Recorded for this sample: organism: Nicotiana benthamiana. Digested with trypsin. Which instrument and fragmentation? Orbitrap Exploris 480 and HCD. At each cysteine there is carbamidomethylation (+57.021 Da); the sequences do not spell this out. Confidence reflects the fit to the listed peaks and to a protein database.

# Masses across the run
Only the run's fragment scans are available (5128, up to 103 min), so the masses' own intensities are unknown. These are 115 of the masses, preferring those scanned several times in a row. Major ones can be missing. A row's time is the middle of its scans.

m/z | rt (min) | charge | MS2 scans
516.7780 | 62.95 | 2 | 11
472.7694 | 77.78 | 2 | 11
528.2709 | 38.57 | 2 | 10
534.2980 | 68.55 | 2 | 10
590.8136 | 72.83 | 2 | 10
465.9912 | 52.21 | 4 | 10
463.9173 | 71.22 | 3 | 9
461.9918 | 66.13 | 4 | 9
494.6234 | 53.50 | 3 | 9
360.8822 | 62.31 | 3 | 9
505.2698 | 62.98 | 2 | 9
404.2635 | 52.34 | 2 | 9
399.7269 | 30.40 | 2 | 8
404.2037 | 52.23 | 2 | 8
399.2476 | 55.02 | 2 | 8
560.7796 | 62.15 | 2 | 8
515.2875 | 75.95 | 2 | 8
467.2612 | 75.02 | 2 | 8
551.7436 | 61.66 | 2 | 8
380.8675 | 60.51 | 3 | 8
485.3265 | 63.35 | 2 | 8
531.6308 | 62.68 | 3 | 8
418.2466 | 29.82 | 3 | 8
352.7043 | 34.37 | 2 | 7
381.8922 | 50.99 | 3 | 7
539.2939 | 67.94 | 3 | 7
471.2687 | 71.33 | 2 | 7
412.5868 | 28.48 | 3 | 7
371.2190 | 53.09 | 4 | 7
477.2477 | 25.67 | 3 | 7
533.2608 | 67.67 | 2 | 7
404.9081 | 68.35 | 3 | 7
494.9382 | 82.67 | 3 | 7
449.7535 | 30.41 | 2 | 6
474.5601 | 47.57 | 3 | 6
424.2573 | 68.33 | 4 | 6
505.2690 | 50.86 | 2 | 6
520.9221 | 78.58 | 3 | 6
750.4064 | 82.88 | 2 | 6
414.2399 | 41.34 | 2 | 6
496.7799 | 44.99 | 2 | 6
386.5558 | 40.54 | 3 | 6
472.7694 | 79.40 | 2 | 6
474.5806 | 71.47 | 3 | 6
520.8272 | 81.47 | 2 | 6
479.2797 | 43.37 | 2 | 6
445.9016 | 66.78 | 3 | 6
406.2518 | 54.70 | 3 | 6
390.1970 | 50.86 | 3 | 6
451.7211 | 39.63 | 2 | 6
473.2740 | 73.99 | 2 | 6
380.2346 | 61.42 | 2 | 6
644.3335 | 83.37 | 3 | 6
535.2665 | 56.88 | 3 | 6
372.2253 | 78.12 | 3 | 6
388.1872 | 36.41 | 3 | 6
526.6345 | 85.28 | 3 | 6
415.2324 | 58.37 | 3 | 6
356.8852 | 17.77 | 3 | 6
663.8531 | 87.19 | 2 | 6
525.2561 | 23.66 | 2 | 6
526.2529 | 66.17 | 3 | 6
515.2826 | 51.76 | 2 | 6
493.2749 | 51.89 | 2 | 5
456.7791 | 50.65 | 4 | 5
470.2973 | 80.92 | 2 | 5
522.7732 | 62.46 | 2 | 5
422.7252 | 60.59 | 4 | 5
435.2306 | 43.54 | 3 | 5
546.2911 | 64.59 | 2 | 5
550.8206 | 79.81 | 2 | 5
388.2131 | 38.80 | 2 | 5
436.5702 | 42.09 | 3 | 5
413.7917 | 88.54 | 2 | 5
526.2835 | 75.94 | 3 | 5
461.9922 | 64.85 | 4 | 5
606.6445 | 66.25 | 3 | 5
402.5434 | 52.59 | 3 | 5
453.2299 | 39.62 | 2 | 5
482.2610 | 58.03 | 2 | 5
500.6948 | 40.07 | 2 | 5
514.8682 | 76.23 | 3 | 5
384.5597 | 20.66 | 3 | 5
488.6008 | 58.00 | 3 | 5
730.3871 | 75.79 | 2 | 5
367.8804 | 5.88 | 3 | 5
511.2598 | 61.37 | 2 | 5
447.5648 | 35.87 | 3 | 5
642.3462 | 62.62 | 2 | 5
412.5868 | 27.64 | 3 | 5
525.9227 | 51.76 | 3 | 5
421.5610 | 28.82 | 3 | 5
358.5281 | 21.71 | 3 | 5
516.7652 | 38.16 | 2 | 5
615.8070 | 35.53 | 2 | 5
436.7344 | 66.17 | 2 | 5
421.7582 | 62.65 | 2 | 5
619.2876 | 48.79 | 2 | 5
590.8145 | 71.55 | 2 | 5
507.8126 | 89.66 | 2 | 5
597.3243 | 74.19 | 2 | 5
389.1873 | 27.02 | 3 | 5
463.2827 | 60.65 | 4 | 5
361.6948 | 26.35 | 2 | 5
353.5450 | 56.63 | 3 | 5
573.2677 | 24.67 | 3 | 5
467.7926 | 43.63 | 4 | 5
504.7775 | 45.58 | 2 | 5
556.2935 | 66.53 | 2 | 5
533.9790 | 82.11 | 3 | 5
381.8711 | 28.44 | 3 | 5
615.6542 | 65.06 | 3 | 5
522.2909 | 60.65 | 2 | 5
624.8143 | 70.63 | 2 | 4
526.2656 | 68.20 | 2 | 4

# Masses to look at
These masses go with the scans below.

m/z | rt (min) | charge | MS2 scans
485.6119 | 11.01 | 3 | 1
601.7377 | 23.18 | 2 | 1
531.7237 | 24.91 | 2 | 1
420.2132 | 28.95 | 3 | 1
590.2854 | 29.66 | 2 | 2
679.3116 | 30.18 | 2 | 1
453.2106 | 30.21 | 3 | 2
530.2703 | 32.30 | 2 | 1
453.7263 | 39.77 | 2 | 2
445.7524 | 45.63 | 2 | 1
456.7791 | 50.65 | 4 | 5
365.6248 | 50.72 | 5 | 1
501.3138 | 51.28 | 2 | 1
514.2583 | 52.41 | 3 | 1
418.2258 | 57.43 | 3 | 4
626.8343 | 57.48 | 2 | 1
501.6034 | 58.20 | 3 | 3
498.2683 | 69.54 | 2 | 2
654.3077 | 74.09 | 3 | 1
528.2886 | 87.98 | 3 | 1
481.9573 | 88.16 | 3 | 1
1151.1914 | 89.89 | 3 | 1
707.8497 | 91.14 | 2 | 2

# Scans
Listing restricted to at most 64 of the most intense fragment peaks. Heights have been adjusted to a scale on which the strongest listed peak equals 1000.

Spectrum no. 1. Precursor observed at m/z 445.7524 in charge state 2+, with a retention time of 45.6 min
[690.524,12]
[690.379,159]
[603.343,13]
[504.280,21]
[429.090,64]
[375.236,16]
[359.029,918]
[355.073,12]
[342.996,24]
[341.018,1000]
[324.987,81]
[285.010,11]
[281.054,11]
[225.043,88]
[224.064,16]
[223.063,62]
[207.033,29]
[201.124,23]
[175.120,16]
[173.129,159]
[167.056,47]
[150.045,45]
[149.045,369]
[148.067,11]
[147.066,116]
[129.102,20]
Suggested sequence: TVSVEVTR (highly likely, 85%)
Fragment ions: 173.129 is a_2, 175.120 is y_1, 201.124 is b_2, 375.236 is y_3, 504.280 is y_4, 603.343 is y_5, 690.379 is y_6

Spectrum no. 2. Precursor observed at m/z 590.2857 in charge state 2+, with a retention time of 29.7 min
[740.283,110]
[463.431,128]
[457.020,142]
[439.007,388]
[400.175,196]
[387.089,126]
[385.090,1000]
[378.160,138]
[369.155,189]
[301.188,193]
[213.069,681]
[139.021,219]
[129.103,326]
Suggested sequence: KTDFGDGASPGK (about even, 60%)
Fragment ions: 129.103 is y_1-H2O, 301.188 is y_3

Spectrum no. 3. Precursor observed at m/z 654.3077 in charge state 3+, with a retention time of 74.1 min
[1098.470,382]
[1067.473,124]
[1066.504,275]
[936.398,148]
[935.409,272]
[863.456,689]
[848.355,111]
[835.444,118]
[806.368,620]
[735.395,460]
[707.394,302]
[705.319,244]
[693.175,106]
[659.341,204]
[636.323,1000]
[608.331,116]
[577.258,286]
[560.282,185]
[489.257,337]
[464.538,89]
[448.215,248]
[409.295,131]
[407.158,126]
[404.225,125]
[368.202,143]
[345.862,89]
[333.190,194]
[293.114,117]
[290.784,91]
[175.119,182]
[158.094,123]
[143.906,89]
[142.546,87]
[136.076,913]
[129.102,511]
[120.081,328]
Suggested sequence: RNFAFVQYETQEDASR (almost certain, 99%)
Fragment ions: 120.081 is imm(F), 136.076 is imm(Y), 158.094 is y_1-NH3, 175.119 is y_1, 293.114 is internal YE, 333.190 is y_3, 368.202 is b_6++, 448.215 is y_4, 489.257 is b_4, 577.258 is y_5, 608.331 is a_5, 636.323 is b_5, 705.319 is y_6, 735.395 is b_6, 806.368 is y_7, 863.456 is b_7, 935.409 is y_8, 1098.470 is y_9

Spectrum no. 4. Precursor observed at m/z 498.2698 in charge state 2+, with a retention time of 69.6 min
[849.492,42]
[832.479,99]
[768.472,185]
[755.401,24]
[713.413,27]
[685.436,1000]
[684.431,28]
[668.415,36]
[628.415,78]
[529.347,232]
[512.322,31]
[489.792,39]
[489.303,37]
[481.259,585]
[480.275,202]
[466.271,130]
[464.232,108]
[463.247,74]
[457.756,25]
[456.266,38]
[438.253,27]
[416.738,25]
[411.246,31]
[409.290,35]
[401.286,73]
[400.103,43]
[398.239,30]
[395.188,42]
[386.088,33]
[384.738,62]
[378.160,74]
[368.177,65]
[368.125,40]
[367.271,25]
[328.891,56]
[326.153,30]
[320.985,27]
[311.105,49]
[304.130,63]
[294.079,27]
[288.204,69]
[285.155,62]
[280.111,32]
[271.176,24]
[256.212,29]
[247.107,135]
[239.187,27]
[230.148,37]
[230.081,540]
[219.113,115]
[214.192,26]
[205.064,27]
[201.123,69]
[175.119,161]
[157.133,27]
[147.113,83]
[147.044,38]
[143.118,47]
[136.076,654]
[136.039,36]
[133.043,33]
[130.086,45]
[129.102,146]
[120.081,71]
Suggested sequence: YM(ox)GVQILR (almost certain, 99%)
Fragment ions: 136.076 is imm(Y), 175.119 is y_1, 205.064 is internal M(ox)G, 247.107 is b_2-CH4SO, 271.176 is y_2-NH3, 285.155 is internal GVQ, 288.204 is y_2, 304.130 is b_3-CH4SO, 311.105 is b_2, 368.125 is b_3, 384.738 is y_7-CH4SO++, 398.239 is internal GVQI, 401.286 is y_3, 416.738 is y_7++, 466.271 is p-CH4SO++, 512.322 is y_4-NH3, 529.347 is y_4, 628.415 is y_5, 668.415 is y_6-NH3, 685.436 is y_6, 768.472 is y_7-CH4SO, 832.479 is y_7

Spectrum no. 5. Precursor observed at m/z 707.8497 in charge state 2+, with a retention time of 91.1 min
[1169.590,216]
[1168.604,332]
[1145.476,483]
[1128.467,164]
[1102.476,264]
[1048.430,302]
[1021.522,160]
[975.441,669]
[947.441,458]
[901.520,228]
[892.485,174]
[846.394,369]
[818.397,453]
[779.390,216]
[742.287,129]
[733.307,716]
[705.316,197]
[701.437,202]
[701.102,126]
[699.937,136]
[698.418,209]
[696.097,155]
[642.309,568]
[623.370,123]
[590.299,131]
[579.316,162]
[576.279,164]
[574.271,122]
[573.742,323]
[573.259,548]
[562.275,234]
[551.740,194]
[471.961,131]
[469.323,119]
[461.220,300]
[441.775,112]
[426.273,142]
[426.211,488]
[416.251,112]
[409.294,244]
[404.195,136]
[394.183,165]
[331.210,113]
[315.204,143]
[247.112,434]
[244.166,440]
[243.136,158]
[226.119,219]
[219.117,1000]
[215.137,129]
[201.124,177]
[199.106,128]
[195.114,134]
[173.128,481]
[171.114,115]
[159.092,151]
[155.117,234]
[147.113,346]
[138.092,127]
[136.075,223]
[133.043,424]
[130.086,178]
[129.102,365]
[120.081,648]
Suggested sequence: M(ox)VFELFTDTAPK (more likely than not, 75%)
Fragment ions: 120.081 is imm(F), 129.102 is y_1-H2O, 130.086 is y_1-NH3, 147.113 is y_1, 219.117 is a_2, 244.166 is y_2, 247.112 is b_2, 315.204 is y_3, 394.183 is b_3, 416.251 is y_4, 576.279 is y_10-NH3++, 779.390 is y_7, 892.485 is y_8, 1021.522 is y_9, 1168.604 is y_10

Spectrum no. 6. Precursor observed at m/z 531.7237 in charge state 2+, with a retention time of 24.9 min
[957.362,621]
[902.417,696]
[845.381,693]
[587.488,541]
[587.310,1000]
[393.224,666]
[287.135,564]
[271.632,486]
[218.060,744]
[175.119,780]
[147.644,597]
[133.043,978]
Suggested sequence: CGEEGHFAR (almost certain, 99%)
Fragment ions: 133.043 is a_1, 175.119 is y_1, 218.060 is b_2, 393.224 is y_3, 587.310 is y_5, 845.381 is y_7, 902.417 is y_8

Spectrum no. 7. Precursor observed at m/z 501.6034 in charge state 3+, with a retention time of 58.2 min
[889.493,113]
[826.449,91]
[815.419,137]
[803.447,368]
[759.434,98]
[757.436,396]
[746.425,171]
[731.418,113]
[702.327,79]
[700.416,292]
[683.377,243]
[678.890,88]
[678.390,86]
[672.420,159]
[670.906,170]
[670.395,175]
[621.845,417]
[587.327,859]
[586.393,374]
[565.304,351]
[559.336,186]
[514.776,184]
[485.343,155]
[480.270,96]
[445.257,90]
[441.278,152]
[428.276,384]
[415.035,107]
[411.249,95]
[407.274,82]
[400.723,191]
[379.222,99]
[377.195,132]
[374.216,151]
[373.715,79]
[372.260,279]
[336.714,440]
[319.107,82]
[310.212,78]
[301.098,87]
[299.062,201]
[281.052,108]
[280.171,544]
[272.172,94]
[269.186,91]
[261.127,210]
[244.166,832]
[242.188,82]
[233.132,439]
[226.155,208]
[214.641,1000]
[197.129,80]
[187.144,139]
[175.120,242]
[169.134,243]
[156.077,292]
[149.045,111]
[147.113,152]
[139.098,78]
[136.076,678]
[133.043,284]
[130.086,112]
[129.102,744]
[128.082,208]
Suggested sequence: M(ox)LLTLDEKDPRR (almost certain, 99%)
Fragment ions: 175.120 is y_1, 197.129 is b_2-CH4SO, 214.641 is y_3++, 233.132 is a_2, 261.127 is b_2, 310.212 is b_3-CH4SO, 374.216 is b_3, 400.723 is y_6++, 411.249 is y_3-NH3, 428.276 is y_3, 480.270 is p-CH4SO+++, 514.776 is y_8++, 565.304 is y_9++, 621.845 is y_10++, 678.390 is y_11++, 678.890 is y_11++ iso1

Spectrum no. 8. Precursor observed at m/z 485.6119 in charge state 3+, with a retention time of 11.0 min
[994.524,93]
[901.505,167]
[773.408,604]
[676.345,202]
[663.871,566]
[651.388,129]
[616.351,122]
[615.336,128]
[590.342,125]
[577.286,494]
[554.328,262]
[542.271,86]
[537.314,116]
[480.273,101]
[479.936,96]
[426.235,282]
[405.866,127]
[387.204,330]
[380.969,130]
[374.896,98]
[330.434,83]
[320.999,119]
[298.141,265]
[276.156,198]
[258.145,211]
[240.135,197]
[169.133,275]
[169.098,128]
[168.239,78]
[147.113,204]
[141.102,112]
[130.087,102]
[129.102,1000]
Suggested sequence: KPAEKKPVATEEK (almost certain, 99%)
Fragment ions: 129.102 is y_1-H2O, 130.087 is y_1-NH3, 141.102 is internal PA-CO, 147.113 is y_1, 169.098 is internal PA, 258.145 is y_2-H2O, 276.156 is y_2, 298.141 is internal PAE, 387.204 is y_7++, 426.235 is b_4, 479.936 is p-NH3+++, 480.273 is p-NH3+++ iso1, 554.328 is b_5, 577.286 is y_5, 590.342 is b_11++, 615.336 is y_11++, 651.388 is internal PAEKKP, 663.871 is y_12++, 676.345 is y_6, 773.408 is y_7, 901.505 is y_8

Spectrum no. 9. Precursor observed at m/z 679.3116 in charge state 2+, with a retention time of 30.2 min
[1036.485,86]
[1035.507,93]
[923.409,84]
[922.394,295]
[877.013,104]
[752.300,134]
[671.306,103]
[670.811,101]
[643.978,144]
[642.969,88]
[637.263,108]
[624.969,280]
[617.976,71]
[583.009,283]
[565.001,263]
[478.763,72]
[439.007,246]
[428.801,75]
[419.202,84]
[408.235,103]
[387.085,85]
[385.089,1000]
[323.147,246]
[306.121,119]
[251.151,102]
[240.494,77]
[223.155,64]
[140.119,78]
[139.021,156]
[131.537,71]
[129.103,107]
Suggested sequence: QGHIAVDCTNDK (highly likely, 90%)
Fragment ions: 129.103 is y_1-H2O, 306.121 is b_3-NH3, 323.147 is b_3, 419.202 is b_4-NH3, 637.263 is y_5, 670.811 is p-NH3++, 752.300 is y_6, 922.394 is y_8

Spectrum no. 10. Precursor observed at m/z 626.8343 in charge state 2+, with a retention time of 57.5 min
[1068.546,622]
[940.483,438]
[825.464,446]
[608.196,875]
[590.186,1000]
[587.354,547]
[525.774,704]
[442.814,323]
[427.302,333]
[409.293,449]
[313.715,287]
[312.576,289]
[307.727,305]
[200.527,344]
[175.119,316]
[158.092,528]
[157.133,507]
Suggested sequence: ALQDTHEILGR (almost certain, 99%)
Fragment ions: 157.133 is a_2, 158.092 is y_1-NH3, 175.119 is y_1, 525.774 is y_9-H2O++, 587.354 is y_5, 825.464 is y_7, 940.483 is y_8, 1068.546 is y_9

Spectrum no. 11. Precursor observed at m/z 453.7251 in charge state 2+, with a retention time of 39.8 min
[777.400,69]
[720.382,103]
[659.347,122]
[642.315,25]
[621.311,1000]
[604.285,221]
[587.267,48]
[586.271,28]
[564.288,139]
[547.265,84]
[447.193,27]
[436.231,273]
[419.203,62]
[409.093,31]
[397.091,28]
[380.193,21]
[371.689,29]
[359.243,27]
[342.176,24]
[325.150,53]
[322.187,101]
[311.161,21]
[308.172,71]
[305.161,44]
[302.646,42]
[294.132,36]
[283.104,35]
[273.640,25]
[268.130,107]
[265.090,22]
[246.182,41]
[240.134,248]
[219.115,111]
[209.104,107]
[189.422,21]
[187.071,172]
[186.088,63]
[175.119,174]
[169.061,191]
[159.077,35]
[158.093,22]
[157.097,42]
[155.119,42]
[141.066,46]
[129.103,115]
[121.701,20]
Suggested sequence: EGVGQNFR (almost certain, 99%)
Fragment ions: 129.103 is internal GV-CO, 157.097 is internal GV, 158.093 is y_1-NH3, 159.077 is a_2, 169.061 is b_2-H2O, 175.119 is y_1, 186.088 is internal GQ, 187.071 is b_2, 268.130 is b_3-H2O, 302.646 is y_5-NH3++, 305.161 is y_2-NH3, 311.161 is y_5++, 322.187 is y_2, 325.150 is b_4-H2O, 342.176 is internal GVGQ, 419.203 is y_3-NH3, 436.231 is y_3, 547.265 is y_4-NH3, 564.288 is y_4, 604.285 is y_5-NH3, 621.311 is y_5, 720.382 is y_6, 777.400 is y_7

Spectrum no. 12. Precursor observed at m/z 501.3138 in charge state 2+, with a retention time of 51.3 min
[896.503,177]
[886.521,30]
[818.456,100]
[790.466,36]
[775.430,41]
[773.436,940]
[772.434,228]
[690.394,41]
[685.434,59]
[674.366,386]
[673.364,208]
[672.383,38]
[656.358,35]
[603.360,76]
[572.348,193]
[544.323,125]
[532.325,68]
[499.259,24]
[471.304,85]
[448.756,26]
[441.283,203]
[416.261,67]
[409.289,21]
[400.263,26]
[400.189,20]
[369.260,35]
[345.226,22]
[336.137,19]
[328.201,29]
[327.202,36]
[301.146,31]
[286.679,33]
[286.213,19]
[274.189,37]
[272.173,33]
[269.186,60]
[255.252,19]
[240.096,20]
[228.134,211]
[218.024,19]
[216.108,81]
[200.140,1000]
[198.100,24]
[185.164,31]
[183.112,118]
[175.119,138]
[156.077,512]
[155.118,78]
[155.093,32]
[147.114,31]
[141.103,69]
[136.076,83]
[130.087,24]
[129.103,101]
Suggested sequence: no peptide assigned

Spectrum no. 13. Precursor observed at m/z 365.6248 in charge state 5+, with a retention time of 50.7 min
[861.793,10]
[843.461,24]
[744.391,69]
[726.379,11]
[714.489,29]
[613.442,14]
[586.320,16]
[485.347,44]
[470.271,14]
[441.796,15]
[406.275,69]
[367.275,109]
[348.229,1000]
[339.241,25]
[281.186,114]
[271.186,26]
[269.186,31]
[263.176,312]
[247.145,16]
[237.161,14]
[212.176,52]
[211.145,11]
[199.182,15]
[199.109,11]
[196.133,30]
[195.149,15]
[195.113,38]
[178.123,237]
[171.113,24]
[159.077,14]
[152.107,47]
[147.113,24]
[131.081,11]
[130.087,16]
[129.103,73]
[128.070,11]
Suggested sequence: SATKVDAAVVAPTKPLKK (highly likely, 90%)
Fragment ions: 129.103 is y_1-H2O, 130.087 is y_1-NH3, 131.081 is a_2, 147.113 is y_1, 159.077 is b_2, 271.186 is y_7+++, 406.275 is y_7++, 441.796 is y_8++, 485.347 is y_4, 613.442 is y_5, 714.489 is y_6, 726.379 is b_8-H2O, 744.391 is b_8, 843.461 is b_9

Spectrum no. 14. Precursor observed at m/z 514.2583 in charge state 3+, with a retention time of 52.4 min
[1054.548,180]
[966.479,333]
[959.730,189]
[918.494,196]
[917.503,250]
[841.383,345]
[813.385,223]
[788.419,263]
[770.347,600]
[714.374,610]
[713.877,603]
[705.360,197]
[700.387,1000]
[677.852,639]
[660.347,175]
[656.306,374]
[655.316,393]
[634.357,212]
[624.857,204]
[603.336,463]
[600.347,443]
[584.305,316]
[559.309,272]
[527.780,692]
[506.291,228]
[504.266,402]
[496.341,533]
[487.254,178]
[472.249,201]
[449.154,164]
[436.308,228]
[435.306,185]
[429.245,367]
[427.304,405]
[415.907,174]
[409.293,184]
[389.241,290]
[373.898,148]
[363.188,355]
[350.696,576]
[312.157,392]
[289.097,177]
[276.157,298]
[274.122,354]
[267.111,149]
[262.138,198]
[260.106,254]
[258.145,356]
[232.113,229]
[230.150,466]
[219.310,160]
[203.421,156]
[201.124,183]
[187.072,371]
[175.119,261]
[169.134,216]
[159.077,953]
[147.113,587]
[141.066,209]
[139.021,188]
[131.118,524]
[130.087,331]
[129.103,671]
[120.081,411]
Suggested sequence: DAPRTDNAPVDLEK (almost certain, 99%)
Fragment ions: 129.103 is y_1-H2O, 130.087 is y_1-NH3, 147.113 is y_1, 159.077 is a_2, 187.072 is b_2, 258.145 is y_2-H2O, 262.138 is b_5-H2O++, 276.157 is y_2, 312.157 is internal PVD, 350.696 is y_6++, 389.241 is y_3, 504.266 is y_4, 603.336 is y_5, 655.316 is internal PRTDNA, 656.306 is b_6, 677.852 is y_12++, 700.387 is y_6, 770.347 is b_7, 813.385 is a_8, 841.383 is b_8

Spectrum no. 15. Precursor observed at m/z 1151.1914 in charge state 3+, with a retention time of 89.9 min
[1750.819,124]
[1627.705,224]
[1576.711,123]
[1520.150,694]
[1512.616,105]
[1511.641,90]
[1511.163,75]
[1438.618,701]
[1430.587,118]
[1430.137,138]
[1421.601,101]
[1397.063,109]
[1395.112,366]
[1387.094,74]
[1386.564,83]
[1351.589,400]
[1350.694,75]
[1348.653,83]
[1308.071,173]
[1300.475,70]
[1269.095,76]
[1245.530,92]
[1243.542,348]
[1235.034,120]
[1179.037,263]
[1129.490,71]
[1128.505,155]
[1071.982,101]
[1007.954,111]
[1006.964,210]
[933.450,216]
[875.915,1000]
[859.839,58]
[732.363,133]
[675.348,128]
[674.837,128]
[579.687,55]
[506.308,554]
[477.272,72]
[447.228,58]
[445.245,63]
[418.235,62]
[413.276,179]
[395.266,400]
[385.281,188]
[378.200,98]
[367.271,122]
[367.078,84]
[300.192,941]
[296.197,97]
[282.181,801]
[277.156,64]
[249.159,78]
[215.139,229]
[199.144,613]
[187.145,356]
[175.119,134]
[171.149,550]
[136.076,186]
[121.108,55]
Suggested sequence: VVTIYSSSEETNEFDGTEDRVCPSQDALFR (almost certain, 99%)
Fragment ions: 136.076 is imm(Y), 171.149 is a_2, 175.119 is y_1, 187.145 is internal TI-CO, 199.144 is b_2, 215.139 is internal TI, 249.159 is internal IY-CO, 277.156 is internal IY, 282.181 is b_3-H2O, 300.192 is b_3, 378.200 is internal TIY, 385.281 is a_4, 395.266 is b_4-H2O, 413.276 is b_4, 477.272 is internal VTIY, 506.308 is y_4, 674.837 is y_11++, 732.363 is y_12++, 875.915 is y_15++, 1006.964 is y_17++, 1128.505 is y_19++, 1179.037 is y_20++, 1235.034 is y_21-NH3++, 1243.542 is y_21++, 1308.071 is y_22++, 1351.589 is y_23++, 1395.112 is y_24++, 1438.618 is y_25++, 1511.163 is y_26-H2O++, 1511.641 is y_26-NH3++, 1520.150 is y_26++, 1576.711 is y_27++, 1750.819 is y_15

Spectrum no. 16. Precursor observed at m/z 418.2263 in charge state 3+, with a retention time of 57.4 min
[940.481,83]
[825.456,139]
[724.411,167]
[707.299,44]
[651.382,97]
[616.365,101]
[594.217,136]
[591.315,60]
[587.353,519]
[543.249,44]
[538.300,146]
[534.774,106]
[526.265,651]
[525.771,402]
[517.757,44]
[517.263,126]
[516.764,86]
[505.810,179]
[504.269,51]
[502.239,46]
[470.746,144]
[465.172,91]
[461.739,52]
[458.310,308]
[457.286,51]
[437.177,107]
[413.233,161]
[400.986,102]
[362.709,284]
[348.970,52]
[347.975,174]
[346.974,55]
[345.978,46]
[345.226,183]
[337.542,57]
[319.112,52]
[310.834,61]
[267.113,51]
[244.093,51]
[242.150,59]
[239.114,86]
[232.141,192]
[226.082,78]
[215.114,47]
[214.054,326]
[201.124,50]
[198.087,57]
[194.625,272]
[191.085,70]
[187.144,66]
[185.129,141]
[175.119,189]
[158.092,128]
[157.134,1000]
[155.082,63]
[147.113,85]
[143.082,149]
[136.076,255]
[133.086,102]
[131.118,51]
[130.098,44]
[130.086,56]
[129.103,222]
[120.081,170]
Same neutral mass as scan 10, in a different charge state and at about the same time. Shared peaks include that scan's y_1, y_5, y_7 and y_8.
Suggested sequence: ALQDTHEILGR (almost certain, 99%)
Fragment ions: 157.134 is a_2, 158.092 is y_1-NH3, 175.119 is y_1, 185.129 is b_2, 215.114 is y_2-NH3, 232.141 is y_2, 239.114 is internal TH, 242.150 is internal LQ, 244.093 is internal QD, 345.226 is y_3, 362.709 is y_6++, 413.233 is y_7++, 458.310 is y_4, 461.739 is y_8-H2O++, 470.746 is y_8++, 525.771 is y_9-H2O++, 526.265 is y_9-NH3++, 534.774 is y_9++, 587.353 is y_5, 591.315 is y_10++, 724.411 is y_6, 825.456 is y_7, 940.481 is y_8

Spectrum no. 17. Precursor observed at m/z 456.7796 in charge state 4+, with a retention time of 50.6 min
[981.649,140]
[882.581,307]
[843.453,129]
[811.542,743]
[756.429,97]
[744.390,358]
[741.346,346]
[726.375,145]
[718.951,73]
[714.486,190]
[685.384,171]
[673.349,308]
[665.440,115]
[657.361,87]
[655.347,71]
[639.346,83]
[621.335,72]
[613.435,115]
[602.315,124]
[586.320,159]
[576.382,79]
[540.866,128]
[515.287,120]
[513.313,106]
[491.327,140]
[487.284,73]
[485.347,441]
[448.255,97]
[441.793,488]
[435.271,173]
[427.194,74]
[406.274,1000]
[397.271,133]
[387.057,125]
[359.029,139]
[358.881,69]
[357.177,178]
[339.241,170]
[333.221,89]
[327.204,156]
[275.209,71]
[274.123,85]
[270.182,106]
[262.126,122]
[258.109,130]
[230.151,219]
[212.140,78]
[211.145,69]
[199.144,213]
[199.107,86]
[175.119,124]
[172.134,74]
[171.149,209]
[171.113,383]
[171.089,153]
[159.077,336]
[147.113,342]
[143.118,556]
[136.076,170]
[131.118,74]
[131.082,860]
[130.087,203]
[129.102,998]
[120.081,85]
The same neutral mass as scan 13, at another charge and at about the same time. Shared peaks include that scan's b_8, b_9, y_1, y_4, y_5, y_6, y_7++ and y_8++.
Suggested sequence: SATKVDAAVVAPTKPLKK (almost certain, 99%)
Fragment ions: 129.102 is y_1-H2O, 130.087 is y_1-NH3, 131.082 is a_2, 143.118 is internal AV-CO, 147.113 is y_1, 159.077 is b_2, 171.113 is internal AV, 171.149 is internal VV-CO, 199.107 is internal PT, 199.144 is internal VV, 211.145 is internal PL, 212.140 is internal TK-H2O, 230.151 is internal TK, 258.109 is internal DAA, 270.182 is internal AVV, 275.209 is y_2, 327.204 is internal PTK, 339.241 is internal KPL, 357.177 is internal VDAA, 397.271 is y_7-H2O++, 406.274 is y_7++, 441.793 is y_8++, 485.347 is y_4, 487.284 is b_5, 491.327 is y_9++, 540.866 is y_10++, 576.382 is y_11++, 602.315 is b_6, 613.435 is y_5, 655.347 is b_7-H2O, 665.440 is internal PTKPLK, 673.349 is b_7, 714.486 is y_6, 718.951 is y_14++, 726.375 is b_8-H2O, 744.390 is b_8, 811.542 is y_7, 843.453 is b_9, 882.581 is y_8, 981.649 is y_9

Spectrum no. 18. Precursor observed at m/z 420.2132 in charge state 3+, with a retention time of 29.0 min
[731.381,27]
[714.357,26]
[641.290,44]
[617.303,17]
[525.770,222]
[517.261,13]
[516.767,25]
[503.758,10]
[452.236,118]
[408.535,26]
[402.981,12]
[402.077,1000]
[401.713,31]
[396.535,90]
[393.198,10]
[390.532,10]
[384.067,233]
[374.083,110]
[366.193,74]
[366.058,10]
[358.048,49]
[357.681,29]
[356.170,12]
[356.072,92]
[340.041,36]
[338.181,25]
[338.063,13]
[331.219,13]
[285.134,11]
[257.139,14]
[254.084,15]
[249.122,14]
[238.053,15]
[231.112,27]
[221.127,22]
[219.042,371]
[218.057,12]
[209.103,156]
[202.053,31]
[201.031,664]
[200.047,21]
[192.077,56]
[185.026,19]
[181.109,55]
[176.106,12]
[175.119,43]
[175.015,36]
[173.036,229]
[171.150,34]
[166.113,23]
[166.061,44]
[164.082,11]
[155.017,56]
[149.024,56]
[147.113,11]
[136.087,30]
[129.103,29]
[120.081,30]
Suggested sequence: AHFTAPSSERR (almost certain, 99%)
Fragment ions: 120.081 is imm(F), 166.113 is y_2++, 175.119 is y_1, 181.109 is a_2, 209.103 is b_2, 331.219 is y_2, 356.170 is b_3, 357.681 is y_6-NH3++, 366.193 is y_6++, 393.198 is y_7-NH3++, 396.535 is y_10+++, 401.713 is y_7++, 452.236 is y_8++, 516.767 is y_9-H2O++, 517.261 is y_9-NH3++, 525.770 is y_9++, 617.303 is y_5-NH3, 714.357 is y_6-NH3, 731.381 is y_6

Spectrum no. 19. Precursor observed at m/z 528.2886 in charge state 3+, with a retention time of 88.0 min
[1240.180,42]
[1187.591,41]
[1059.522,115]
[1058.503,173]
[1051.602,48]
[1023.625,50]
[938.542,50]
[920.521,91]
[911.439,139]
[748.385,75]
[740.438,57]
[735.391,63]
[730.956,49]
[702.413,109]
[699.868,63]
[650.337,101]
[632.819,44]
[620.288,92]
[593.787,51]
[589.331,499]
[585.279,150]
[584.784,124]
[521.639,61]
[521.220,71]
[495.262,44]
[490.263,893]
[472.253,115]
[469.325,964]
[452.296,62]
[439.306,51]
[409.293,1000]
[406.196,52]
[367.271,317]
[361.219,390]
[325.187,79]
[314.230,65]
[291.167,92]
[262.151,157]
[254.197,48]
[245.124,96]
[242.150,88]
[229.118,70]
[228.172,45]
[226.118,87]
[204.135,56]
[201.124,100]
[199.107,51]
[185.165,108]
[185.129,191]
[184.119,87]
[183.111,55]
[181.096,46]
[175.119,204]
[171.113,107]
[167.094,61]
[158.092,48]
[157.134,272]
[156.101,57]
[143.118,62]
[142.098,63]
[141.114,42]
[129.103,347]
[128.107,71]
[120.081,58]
Suggested sequence: LAVLQFYKVDDSGK (almost certain, 99%)
Fragment ions: 120.081 is imm(F), 129.103 is y_1-H2O, 157.134 is a_2, 185.129 is b_2, 204.135 is y_2, 291.167 is y_3, 406.196 is y_4, 521.220 is y_5, 584.784 is y_10-H2O++, 585.279 is y_10-NH3++, 589.331 is b_10++, 593.787 is y_10++, 620.288 is y_6, 650.337 is y_11++, 699.868 is y_12++, 735.391 is y_13++, 748.385 is y_7, 911.439 is y_8, 1058.503 is y_9

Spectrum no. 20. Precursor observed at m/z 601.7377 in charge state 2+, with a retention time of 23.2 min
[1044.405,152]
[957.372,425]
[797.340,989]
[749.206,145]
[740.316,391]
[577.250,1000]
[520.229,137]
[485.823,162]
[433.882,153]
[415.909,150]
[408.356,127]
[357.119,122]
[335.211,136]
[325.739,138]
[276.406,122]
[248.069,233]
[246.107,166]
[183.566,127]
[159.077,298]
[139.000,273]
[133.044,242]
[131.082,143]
Suggested sequence: TGSCGYGANCR (almost certain, 99%)
Fragment ions: 131.082 is a_2, 133.044 is imm(C(cam)), 159.077 is b_2, 246.107 is b_3, 248.069 is internal SC, 520.229 is y_4, 577.250 is y_5, 740.316 is y_6, 797.340 is y_7, 957.372 is y_8, 1044.405 is y_9

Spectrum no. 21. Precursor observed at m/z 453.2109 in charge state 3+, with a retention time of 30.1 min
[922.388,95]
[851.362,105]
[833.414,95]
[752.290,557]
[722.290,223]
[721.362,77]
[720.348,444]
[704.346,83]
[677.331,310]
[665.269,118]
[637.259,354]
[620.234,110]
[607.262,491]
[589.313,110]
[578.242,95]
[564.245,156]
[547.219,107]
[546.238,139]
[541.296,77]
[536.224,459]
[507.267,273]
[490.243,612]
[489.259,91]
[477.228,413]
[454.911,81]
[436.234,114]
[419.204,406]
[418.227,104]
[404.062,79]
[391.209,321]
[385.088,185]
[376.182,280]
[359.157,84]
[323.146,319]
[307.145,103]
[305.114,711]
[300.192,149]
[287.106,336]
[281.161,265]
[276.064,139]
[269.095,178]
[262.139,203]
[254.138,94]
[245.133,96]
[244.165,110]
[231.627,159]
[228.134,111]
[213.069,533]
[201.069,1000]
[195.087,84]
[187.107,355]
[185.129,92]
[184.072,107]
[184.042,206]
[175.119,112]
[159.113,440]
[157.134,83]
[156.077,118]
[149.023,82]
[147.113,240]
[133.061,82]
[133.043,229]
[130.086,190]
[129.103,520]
The same neutral mass as scan 9, in a different charge state and at about the same time. Recurring here: that scan's b_3, y_5, y_6 and y_8.
Suggested sequence: QGHIAVDCTNDK (almost certain, 99%)
Fragment ions: 129.103 is y_1-H2O, 130.086 is y_1-NH3, 133.043 is imm(C(cam)), 147.113 is y_1, 245.133 is b_5-H2O++, 254.138 is b_5++, 262.139 is y_2, 323.146 is b_3, 359.157 is y_3-NH3, 376.182 is y_3, 418.227 is b_4-H2O, 419.204 is b_4-NH3, 436.234 is b_4, 477.228 is y_4, 489.259 is b_5-H2O, 490.243 is b_5-NH3, 507.267 is b_5, 589.313 is b_6-NH3, 620.234 is y_5-NH3, 637.259 is y_5, 704.346 is b_7-NH3, 721.362 is b_7, 752.290 is y_6, 851.362 is y_7, 922.388 is y_8

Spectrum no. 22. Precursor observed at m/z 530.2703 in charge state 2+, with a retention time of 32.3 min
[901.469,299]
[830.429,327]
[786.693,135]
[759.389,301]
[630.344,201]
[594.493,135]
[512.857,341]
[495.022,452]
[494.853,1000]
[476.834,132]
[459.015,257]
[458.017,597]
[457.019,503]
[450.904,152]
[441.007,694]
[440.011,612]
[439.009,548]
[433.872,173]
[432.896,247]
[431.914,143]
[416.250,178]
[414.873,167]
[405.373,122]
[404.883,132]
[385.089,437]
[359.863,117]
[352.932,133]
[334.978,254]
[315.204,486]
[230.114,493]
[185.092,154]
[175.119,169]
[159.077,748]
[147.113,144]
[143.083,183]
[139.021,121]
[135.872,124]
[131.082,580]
Suggested sequence: SAAAEDVTPAK (almost certain, 99%)
Fragment ions: 131.082 is a_2, 147.113 is y_1, 159.077 is b_2, 230.114 is b_3, 315.204 is y_3, 416.250 is y_4, 630.344 is y_6, 759.389 is y_7, 830.429 is y_8, 901.469 is y_9

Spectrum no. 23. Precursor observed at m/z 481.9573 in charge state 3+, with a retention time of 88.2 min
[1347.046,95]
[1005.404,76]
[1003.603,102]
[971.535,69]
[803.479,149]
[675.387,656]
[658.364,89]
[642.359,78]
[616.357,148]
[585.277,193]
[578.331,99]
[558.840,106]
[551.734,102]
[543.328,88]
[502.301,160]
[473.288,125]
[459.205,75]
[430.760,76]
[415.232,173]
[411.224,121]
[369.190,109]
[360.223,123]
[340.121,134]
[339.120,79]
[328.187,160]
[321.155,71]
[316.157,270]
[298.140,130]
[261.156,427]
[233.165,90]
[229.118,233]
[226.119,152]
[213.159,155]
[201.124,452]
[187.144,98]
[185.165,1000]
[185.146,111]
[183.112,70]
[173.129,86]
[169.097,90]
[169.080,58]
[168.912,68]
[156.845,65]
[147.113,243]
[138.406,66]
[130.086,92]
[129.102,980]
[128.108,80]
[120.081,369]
Suggested sequence: LVDLSLKPAFVNK (almost certain, 99%)
Fragment ions: 120.081 is imm(F), 129.102 is y_1-H2O, 130.086 is y_1-NH3, 147.113 is y_1, 169.097 is internal PA, 173.129 is internal LS-CO, 183.112 is internal LS-H2O, 185.165 is a_2, 201.124 is internal LS, 213.159 is b_2, 229.118 is internal DL, 261.156 is y_2, 328.187 is b_3, 360.223 is y_3, 415.232 is internal PAFV, 502.301 is y_9++, 558.840 is y_10++, 578.331 is y_5, 616.357 is y_11++, 675.387 is y_6, 803.479 is y_7, 1003.603 is y_9

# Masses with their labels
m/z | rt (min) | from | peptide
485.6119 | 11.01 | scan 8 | KPAEKKPVATEEK
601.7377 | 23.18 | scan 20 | TGSCGYGANCR
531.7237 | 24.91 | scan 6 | CGEEGHFAR
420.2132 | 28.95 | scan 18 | AHFTAPSSERR
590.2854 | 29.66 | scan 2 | KTDFGDGASPGK (uncertain)
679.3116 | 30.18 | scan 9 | QGHIAVDCTNDK
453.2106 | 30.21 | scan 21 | QGHIAVDCTNDK
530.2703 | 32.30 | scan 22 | SAAAEDVTPAK
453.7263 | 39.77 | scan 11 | EGVGQNFR
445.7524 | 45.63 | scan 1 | TVSVEVTR
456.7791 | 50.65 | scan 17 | SATKVDAAVVAPTKPLKK
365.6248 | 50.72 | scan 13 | SATKVDAAVVAPTKPLKK
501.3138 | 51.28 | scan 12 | not assigned
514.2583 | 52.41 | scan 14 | DAPRTDNAPVDLEK
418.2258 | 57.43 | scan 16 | ALQDTHEILGR
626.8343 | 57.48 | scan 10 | ALQDTHEILGR
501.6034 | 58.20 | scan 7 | M(ox)LLTLDEKDPRR
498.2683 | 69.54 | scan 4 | YM(ox)GVQILR
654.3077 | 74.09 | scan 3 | RNFAFVQYETQEDASR
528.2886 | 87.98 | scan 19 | LAVLQFYKVDDSGK
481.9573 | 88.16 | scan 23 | LVDLSLKPAFVNK
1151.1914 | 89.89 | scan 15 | VVTIYSSSEETNEFDGTEDRVCPSQDALFR
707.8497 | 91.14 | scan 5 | M(ox)VFELFTDTAPK (uncertain)